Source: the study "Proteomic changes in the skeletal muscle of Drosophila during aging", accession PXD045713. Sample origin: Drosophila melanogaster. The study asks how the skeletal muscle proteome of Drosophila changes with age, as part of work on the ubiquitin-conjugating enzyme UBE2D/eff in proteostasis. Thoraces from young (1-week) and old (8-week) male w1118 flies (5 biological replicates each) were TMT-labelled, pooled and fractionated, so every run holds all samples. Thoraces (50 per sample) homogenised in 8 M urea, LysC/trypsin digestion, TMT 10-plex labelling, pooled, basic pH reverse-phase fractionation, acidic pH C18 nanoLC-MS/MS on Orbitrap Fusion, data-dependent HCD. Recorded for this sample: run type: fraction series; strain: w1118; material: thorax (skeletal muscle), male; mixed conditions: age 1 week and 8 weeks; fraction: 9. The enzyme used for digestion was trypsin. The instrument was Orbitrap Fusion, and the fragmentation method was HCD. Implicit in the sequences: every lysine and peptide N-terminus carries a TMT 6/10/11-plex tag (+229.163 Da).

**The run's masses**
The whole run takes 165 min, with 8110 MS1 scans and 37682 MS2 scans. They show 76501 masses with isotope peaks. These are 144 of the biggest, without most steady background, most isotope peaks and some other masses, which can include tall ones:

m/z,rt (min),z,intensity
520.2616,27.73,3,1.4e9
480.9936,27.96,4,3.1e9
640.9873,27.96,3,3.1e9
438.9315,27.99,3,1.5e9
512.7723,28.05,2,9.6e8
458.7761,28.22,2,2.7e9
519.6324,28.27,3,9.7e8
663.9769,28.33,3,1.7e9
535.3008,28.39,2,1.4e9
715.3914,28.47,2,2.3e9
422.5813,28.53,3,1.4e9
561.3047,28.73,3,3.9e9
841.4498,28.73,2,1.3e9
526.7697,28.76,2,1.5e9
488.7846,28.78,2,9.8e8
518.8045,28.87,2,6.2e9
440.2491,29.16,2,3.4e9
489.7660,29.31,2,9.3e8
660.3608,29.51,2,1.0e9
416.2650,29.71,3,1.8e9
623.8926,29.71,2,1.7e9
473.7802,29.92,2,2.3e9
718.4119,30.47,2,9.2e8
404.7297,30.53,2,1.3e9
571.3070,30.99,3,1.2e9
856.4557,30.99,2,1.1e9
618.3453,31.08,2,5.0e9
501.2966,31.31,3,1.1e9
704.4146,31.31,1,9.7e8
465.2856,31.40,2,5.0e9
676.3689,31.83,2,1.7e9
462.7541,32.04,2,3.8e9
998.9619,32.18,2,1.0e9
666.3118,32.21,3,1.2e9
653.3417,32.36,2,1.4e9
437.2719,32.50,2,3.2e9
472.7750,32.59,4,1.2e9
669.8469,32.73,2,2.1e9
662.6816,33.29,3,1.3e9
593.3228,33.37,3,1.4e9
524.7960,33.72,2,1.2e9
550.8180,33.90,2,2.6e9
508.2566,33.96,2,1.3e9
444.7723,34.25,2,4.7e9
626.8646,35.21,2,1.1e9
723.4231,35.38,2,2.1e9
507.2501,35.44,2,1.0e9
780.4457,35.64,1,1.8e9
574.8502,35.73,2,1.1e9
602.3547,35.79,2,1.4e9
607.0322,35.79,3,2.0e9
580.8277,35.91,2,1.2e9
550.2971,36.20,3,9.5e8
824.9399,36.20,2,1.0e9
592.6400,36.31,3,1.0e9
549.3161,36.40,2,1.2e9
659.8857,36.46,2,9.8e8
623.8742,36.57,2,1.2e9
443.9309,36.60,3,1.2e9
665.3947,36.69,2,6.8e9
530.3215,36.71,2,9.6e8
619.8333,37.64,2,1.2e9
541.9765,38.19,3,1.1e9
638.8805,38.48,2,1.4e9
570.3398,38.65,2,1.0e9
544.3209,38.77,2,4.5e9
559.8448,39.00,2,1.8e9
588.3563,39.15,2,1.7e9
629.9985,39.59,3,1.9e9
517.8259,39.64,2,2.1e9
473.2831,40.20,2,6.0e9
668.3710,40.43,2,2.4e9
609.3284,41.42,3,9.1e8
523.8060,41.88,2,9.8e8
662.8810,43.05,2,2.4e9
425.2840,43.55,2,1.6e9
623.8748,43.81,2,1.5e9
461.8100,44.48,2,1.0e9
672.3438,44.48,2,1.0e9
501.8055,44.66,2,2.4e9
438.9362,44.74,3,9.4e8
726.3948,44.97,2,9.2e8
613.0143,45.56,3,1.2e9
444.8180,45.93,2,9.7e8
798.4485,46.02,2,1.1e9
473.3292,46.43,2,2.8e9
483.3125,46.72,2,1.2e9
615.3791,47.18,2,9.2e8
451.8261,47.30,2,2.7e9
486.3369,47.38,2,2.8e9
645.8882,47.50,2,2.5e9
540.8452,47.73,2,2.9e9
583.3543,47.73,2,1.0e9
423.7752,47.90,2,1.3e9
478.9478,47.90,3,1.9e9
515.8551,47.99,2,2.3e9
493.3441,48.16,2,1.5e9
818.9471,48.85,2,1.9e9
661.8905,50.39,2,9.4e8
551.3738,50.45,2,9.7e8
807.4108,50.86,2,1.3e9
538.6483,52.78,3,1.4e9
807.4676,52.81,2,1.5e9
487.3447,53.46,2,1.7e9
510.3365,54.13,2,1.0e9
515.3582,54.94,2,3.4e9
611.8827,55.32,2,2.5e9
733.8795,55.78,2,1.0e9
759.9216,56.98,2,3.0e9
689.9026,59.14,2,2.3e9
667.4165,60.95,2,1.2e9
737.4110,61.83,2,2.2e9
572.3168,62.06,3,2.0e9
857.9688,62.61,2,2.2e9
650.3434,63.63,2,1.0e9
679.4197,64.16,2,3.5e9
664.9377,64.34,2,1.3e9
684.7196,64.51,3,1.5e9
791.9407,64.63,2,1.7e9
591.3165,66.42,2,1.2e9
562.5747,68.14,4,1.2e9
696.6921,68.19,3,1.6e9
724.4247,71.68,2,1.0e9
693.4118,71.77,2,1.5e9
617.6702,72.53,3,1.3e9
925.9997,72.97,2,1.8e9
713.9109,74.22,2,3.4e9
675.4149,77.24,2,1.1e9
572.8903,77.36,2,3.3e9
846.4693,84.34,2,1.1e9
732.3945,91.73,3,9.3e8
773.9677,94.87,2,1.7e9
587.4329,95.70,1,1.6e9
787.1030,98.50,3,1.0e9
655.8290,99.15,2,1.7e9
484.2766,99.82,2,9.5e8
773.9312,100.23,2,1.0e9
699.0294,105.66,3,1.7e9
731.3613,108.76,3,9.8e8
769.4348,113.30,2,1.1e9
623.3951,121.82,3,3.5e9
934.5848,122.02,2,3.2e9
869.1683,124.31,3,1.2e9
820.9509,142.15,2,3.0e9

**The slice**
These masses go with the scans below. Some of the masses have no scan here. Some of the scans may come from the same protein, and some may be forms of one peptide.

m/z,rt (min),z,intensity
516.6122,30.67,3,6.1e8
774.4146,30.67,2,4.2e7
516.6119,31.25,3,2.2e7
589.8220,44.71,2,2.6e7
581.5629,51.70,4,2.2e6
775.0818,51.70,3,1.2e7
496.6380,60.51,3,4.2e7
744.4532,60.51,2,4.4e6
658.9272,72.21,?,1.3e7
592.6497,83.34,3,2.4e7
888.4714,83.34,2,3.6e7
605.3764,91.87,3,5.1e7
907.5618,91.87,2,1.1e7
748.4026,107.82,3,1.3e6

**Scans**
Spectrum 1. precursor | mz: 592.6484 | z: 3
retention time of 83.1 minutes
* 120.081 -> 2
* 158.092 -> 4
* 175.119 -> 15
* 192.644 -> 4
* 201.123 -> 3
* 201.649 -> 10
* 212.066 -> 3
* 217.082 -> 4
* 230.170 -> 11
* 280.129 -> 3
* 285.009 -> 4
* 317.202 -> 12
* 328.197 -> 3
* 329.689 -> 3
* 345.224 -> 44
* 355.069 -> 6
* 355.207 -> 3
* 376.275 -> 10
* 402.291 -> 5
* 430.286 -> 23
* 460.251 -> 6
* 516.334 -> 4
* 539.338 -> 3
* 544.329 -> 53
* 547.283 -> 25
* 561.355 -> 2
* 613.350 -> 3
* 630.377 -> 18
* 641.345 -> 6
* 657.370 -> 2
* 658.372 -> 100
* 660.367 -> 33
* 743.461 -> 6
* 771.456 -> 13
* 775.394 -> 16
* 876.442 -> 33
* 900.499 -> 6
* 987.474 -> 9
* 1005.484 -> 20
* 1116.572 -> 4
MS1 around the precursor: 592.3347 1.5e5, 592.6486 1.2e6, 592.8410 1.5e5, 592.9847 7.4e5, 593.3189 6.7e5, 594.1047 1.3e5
Best hit: SINNLETDLSDGLR - 0.99
Fragment annotation:
158.092  y1-NH3
175.119  y1
201.123  int. LS
217.082  int. TD
230.170  whole tag
317.202  b1
328.197  y3-NH3
345.224  y3
402.291  a2
430.286  b2
460.251  y4
516.334  a3
544.329  b3
547.283  y5
630.377  a4
641.345  b4-NH3
658.372  b4
660.367  y6
743.461  a5
771.456  b5
775.394  y7
876.442  y8
900.499  b6
987.474  y9-H2O
1005.484  y9
1116.572  b8

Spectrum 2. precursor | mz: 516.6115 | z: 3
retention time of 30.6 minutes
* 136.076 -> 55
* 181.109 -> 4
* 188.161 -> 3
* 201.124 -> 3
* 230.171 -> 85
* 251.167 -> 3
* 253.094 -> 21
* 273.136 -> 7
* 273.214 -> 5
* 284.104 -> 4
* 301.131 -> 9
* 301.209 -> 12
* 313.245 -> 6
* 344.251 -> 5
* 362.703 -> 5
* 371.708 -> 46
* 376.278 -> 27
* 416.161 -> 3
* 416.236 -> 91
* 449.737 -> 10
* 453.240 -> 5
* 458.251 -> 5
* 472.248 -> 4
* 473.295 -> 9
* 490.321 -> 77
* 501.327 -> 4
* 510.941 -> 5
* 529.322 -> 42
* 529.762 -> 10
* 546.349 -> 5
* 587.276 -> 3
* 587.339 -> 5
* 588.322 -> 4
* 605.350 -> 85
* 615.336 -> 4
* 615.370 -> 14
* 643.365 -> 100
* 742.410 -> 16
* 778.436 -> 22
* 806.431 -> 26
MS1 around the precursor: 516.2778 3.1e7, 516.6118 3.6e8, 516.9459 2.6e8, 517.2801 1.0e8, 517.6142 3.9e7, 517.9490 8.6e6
Best hit: ADINYHDNK - 0.99
Fragment annotation:
136.076  immonium Y
230.171  whole tag
253.094  int. HD
273.136  int. YH-CO
273.214  a1
301.131  int. YH
301.209  b1
362.703  y4-H2O++
371.708  y4++
376.278  y1
416.161  int. YHD
416.236  b2
453.240  y5++
472.248  b6++
473.295  y2-NH3
490.321  y2
501.327  a3
510.941  prec-NH3+++
529.322  b3
529.762  b7++
587.339  y3-H2O
588.322  y3-NH3
605.350  y3
615.370  a4
643.365  b4
742.410  y4
778.436  a5
806.431  b5

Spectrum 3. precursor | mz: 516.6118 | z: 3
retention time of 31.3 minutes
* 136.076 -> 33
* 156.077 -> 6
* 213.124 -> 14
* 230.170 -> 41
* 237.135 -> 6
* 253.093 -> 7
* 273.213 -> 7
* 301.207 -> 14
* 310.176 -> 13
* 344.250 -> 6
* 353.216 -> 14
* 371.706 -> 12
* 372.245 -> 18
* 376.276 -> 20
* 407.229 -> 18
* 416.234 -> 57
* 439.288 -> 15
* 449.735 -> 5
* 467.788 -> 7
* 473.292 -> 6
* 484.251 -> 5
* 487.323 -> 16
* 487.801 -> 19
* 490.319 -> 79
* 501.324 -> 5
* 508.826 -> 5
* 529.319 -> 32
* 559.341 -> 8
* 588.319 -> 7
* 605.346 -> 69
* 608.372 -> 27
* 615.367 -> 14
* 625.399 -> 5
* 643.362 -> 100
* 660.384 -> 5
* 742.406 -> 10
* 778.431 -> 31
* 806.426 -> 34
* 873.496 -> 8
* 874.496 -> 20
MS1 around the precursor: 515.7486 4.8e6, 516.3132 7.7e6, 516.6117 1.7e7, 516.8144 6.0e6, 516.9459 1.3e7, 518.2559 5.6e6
Same precursor as scan 2. Shared peaks include that scan's b3, b4, b5, y1, y2, y3, y4 and y4++.
Best hit: ADINYHDNK - 0.99
Fragment annotation:
136.076  immonium Y
230.170  whole tag
253.093  int. HD
273.213  a1
301.207  b1
371.706  y4++
376.276  y1
416.234  b2
473.292  y2-NH3
490.319  y2
501.324  a3
529.319  b3
588.319  y3-NH3
605.346  y3
615.367  a4
643.362  b4
742.406  y4
778.431  a5
806.426  b5

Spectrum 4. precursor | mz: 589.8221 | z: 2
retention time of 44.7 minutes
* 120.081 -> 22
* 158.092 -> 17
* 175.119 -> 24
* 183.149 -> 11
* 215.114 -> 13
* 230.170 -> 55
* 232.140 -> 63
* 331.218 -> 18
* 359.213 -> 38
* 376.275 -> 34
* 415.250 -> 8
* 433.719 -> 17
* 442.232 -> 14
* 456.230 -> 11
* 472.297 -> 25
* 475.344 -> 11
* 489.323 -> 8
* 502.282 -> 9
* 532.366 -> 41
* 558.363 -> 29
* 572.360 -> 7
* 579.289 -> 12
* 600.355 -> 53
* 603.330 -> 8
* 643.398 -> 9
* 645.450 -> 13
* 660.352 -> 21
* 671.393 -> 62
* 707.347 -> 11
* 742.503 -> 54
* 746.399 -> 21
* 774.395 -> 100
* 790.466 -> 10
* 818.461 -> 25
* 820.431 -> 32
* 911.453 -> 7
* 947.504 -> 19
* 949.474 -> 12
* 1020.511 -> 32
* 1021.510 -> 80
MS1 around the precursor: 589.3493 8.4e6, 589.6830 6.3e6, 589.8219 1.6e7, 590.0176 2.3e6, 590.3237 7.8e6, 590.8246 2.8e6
Best hit: ELQAFEGR - 0.99
Fragment annotation:
120.081  immonium F
158.092  y1-NH3
175.119  y1
215.114  y2-NH3
230.170  whole tag
232.140  y2
331.218  a1
359.213  b1
472.297  b2
572.360  a3
579.289  y5
600.355  b3
643.398  a4
671.393  b4
707.347  y6
790.466  a5
818.461  b5
820.431  y7
947.504  b6
Further peaks fit a co-eluting peptide: NASTGNHIPIGVK, 3+, precursor 589.35. Ions: y1 376.275, b2 415.250, y2 475.344, b3 502.282, y3 532.366, b4 603.330, y4 645.450, b5 660.352, y5 742.503, b6 774.395, b7 911.453

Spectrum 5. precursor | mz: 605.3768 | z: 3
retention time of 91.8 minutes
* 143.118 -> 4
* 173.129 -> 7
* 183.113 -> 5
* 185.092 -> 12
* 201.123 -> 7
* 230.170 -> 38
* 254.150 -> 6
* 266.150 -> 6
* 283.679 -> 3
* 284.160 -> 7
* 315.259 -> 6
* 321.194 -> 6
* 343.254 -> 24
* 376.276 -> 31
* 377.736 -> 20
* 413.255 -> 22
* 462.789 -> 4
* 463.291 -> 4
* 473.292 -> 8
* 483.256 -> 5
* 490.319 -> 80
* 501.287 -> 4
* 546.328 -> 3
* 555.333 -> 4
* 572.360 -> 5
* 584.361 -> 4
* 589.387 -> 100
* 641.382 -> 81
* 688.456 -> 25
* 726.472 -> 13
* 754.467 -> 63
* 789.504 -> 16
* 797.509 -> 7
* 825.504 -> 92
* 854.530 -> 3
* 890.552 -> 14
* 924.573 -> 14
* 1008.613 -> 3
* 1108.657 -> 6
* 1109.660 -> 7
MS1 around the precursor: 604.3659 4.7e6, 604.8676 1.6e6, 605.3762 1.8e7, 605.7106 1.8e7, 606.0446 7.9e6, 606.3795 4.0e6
Best hit: LPSGGLAVTTVVNK - 0.99
Fragment annotation:
173.129  int. VT-CO
183.113  int. VT-H2O
185.092  int. PS
201.123  int. VT
230.170  whole tag
315.259  a1
343.254  b1
376.276  y1
473.292  y2-NH3
483.256  int. PSGGLA
490.319  y2
572.360  y3-NH3
584.361  b4
589.387  y3
641.382  b5
688.456  y4
726.472  a6
754.467  b6
789.504  y5
797.509  a7
825.504  b7
890.552  y6
924.573  b8
1108.657  b10-H2O
1109.660  b10-H2O isotope

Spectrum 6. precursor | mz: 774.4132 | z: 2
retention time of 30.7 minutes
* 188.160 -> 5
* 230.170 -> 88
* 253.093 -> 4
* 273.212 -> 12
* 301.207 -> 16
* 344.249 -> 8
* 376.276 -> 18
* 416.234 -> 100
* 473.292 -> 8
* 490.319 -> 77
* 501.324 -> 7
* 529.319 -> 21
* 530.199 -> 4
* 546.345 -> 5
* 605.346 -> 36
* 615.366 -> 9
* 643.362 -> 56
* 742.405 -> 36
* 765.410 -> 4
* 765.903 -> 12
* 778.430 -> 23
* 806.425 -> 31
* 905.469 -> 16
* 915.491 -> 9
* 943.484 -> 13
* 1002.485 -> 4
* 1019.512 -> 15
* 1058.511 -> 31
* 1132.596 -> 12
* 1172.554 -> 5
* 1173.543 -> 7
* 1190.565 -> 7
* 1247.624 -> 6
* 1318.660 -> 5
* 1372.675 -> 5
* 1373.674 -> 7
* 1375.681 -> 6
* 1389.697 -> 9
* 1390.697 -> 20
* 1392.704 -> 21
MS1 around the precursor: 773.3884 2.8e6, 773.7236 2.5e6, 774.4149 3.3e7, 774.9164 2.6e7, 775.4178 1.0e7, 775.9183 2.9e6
The same neutral mass as scan 2, in a different charge state and at about the same time. The peaks in common include that scan's b2, b3, b4, b5, y1, y2, y3 and y4.
Best hit: ADINYHDNK - 0.99
Fragment annotation:
230.170  whole tag
253.093  int. HD
273.212  a1
301.207  b1
376.276  y1
416.234  b2
473.292  y2-NH3
490.319  y2
501.324  a3
529.319  b3
530.199  int. NYHD
605.346  y3
615.366  a4
643.362  b4
742.405  y4
765.410  prec-H2O++
765.903  prec-NH3++
778.430  a5
806.425  b5
905.469  y5
915.491  a6
943.484  b6
1002.485  y6-NH3
1019.512  y6
1058.511  b7
1132.596  y7
1172.554  b8
1247.624  y8

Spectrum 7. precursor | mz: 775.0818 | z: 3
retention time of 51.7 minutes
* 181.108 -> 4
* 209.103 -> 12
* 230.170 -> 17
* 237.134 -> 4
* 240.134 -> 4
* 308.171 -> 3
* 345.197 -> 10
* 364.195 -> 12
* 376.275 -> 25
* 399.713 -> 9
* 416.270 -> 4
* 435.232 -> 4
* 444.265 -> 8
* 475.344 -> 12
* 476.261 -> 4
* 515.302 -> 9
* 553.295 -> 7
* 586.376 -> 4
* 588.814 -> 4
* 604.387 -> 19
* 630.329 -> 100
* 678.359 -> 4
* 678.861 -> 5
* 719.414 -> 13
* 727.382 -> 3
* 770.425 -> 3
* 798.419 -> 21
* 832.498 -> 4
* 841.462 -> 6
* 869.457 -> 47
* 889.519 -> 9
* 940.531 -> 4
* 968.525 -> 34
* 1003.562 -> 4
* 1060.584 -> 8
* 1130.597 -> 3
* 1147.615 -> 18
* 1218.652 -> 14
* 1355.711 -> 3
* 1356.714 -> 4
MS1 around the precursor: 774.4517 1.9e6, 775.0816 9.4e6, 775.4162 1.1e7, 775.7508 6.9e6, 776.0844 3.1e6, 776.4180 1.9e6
Best hit: DVADPAAVHASGNGLDEVK - 0.99
Fragment annotation:
181.108  int. HA-CO
209.103  int. HA
230.170  whole tag
237.134  int. VH
240.134  int. PAA
308.171  int. AVH
345.197  b1
376.275  y1
416.270  a2
444.265  b2
475.344  y2
476.261  int. PAAVH
515.302  b3
553.295  b9++
586.376  y3-H2O
588.814  b10++
604.387  y3
630.329  b4
678.359  y11++
678.861  y11++ isotope
719.414  y4
727.382  b5
770.425  a6
798.419  b6
832.498  y5
841.462  a7
869.457  b7
889.519  y6
940.531  a8
968.525  b8
1003.562  y7
1060.584  y8
1130.597  y9-NH3
1147.615  y9
1218.652  y10
1355.711  y11
1356.714  y11 isotope

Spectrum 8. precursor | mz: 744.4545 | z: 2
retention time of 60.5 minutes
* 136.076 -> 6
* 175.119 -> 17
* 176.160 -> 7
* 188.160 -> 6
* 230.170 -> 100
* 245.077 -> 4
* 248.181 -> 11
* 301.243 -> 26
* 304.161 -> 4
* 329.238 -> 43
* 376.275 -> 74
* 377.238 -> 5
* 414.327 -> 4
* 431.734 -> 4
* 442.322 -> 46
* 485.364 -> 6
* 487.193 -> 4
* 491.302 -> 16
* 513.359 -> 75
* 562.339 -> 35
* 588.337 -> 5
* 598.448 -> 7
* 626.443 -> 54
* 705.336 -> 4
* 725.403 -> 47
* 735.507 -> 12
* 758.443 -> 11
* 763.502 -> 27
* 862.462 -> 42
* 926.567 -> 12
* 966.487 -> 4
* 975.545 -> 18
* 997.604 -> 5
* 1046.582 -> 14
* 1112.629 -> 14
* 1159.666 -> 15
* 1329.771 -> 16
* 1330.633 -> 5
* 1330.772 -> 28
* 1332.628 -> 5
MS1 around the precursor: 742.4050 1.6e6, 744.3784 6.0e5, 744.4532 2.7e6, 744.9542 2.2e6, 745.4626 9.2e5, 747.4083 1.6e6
Best hit: VLALHYADK - 0.99
Fragment annotation:
136.076  immonium Y
230.170  whole tag
301.243  a1
329.238  b1
376.275  y1
414.327  a2
431.734  y5++
442.322  b2
485.364  a3
487.193  int. HYAD
491.302  y2
513.359  b3
562.339  y3
598.448  a4
626.443  b4
725.403  y4
735.507  a5
763.502  b5
862.462  y5
926.567  b6
975.545  y6
997.604  b7
1046.582  y7
1112.629  b8
1159.666  y8

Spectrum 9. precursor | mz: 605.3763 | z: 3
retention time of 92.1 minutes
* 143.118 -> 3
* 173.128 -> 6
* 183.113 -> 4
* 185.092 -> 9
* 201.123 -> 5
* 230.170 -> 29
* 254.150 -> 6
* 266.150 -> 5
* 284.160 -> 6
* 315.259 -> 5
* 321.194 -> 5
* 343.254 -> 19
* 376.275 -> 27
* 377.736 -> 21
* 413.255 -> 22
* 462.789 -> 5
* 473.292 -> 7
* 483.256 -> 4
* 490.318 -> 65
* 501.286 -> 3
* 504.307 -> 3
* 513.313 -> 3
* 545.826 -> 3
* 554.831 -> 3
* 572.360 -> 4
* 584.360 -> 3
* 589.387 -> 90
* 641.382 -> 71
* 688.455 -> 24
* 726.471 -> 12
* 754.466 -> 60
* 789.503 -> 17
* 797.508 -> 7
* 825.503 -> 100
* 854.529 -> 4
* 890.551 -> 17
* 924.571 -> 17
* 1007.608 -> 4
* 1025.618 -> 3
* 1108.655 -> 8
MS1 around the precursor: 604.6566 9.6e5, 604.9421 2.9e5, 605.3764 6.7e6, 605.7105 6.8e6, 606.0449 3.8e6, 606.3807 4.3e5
Same precursor as scan 5 and at about the same time. Recurring here: scan 5's b7, b8, y1, y2, y3, y4, y5 and y6.
Best hit: LPSGGLAVTTVVNK - 0.99
Fragment annotation:
173.128  int. VT-CO
183.113  int. VT-H2O
185.092  int. PS
201.123  int. VT
230.170  whole tag
315.259  a1
343.254  b1
376.275  y1
473.292  y2-NH3
483.256  int. PSGGLA
490.318  y2
572.360  y3-NH3
584.360  b4
589.387  y3
641.382  b5
688.455  y4
726.471  a6
754.466  b6
789.503  y5
797.508  a7
825.503  b7
890.551  y6
924.571  b8
1007.608  b9-H2O
1025.618  b9
1108.655  b10-H2O

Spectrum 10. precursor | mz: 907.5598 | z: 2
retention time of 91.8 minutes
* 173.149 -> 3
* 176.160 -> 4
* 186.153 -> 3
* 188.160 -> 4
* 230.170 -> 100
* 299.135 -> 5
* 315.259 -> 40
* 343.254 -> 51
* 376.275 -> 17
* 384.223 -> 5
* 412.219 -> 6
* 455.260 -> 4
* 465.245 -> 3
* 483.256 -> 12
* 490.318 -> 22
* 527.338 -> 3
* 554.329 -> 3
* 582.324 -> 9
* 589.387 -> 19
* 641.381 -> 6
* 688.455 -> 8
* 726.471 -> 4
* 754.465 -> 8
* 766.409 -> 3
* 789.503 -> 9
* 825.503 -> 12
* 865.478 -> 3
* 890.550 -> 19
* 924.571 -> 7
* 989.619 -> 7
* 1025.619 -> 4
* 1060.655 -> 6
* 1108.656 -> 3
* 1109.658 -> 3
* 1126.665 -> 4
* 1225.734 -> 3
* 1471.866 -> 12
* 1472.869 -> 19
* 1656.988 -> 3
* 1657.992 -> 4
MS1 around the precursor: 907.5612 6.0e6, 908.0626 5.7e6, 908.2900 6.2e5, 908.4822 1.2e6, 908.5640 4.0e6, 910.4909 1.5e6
Same neutral mass as scan 9, in a different charge state and at about the same time. Shared peaks include scan 9's b8, b9, y1, y2, y3, y4, y5 and y6.
Best hit: LPSGGLAVTTVVNK - 0.99
Fragment annotation:
230.170  whole tag
299.135  int. PSGG
315.259  a1
343.254  b1
376.275  y1
412.219  int. PSGGL
483.256  int. PSGGLA
490.318  y2
527.338  b3
589.387  y3
641.381  b5
688.455  y4
726.471  a6
754.465  b6
789.503  y5
825.503  b7
890.550  y6
924.571  b8
989.619  y7
1025.619  b9
1060.655  y8
1108.656  b10-H2O
1109.658  b10-H2O isotope
1126.665  b10
1225.734  b11
1471.866  y13
1472.869  y13 isotope

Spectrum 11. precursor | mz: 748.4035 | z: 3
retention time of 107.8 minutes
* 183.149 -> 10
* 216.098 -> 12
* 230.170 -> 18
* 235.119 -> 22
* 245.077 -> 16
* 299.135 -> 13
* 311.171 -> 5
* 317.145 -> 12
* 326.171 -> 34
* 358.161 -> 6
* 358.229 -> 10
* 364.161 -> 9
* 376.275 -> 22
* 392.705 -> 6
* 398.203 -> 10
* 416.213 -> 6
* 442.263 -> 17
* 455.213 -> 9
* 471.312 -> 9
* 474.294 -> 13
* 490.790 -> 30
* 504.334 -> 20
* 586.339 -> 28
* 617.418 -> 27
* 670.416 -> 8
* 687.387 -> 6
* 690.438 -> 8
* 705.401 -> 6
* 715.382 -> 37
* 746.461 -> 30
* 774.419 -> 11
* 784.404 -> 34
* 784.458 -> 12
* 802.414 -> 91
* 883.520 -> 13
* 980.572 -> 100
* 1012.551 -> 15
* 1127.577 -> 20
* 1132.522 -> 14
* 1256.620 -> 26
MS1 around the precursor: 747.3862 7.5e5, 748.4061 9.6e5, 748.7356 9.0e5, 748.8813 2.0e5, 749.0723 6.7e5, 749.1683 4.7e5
Best hit: IMPVNITLPSPAGSASSESR - 0.60
Fragment annotation:
230.170  whole tag
474.294  b2
670.416  b4
784.458  b5
980.572  b7-H2O
1132.522  y12

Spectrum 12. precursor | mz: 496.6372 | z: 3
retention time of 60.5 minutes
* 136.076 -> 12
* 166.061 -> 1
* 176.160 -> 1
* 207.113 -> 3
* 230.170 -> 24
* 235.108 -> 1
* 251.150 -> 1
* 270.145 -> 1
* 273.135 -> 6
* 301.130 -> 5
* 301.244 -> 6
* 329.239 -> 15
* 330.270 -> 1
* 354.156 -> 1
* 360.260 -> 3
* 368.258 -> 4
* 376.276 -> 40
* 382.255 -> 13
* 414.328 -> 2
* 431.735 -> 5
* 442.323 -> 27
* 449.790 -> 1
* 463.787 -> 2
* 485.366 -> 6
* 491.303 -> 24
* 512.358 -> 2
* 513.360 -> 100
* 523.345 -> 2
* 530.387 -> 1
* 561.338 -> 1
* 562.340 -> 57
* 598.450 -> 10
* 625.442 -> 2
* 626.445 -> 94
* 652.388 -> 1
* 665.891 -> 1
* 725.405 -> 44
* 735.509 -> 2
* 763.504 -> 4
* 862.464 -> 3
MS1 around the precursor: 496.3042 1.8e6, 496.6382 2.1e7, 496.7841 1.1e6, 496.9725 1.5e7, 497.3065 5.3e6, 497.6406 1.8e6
The same neutral mass as scan 8, in a different charge state and at about the same time. The peaks in common include scan 8's b4, b5, y1, y2, y3, y4, y5 and y5++.
Best hit: VLALHYADK - 0.99
Fragment annotation:
136.076  immonium Y
207.113  int. YA-CO
230.170  whole tag
235.108  int. YA
251.150  int. LH
273.135  int. HY-CO
301.130  int. HY
301.244  a1
329.239  b1
376.276  y1
382.255  b5++
414.328  a2
431.735  y5++
442.323  b2
463.787  b6++
485.366  a3
491.303  y2
513.360  b3
562.340  y3
598.450  a4
626.445  b4
725.405  y4
735.509  a5
763.504  b5
862.464  y5

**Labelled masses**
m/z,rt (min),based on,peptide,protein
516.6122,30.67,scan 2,ADINYHDNK,cher
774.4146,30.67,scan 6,ADINYHDNK,cher
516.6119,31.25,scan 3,ADINYHDNK,cher
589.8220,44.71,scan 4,ELQAFEGR,gag
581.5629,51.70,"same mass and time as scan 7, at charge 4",DVADPAAVHASGNGLDEVK,cher
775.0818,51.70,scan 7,DVADPAAVHASGNGLDEVK,cher
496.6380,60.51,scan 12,VLALHYADK,gag
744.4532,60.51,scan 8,VLALHYADK,gag
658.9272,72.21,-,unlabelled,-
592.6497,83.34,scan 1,SINNLETDLSDGLR,cher
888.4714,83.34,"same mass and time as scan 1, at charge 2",SINNLETDLSDGLR,cher
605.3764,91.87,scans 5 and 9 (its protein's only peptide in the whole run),LPSGGLAVTTVVNK,LD30995p (Q9VI64) (rests on one peptide)
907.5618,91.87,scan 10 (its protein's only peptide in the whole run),LPSGGLAVTTVVNK,LD30995p (Q9VI64) (rests on one peptide)
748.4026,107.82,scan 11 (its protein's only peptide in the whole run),IMPVNITLPSPAGSASSESR (uncertain),"TfIIA-L, if the peptide is right (rests on one peptide)"

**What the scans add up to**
- Scans 1, 2, 3, 6 and 7: 3 peptides of Filamin-A (cher, Q9VEN1). These scans cover residues 35-48, 1471-1479 and 1989-2007 of its 2210 residues.
- Scans 4, 8 and 12: 2 peptides of Retrovirus-related Gag polyprotein from transposon opus (gag, Q8I7Q0). These scans cover residues 74-81 and 143-151 of its 417 residues.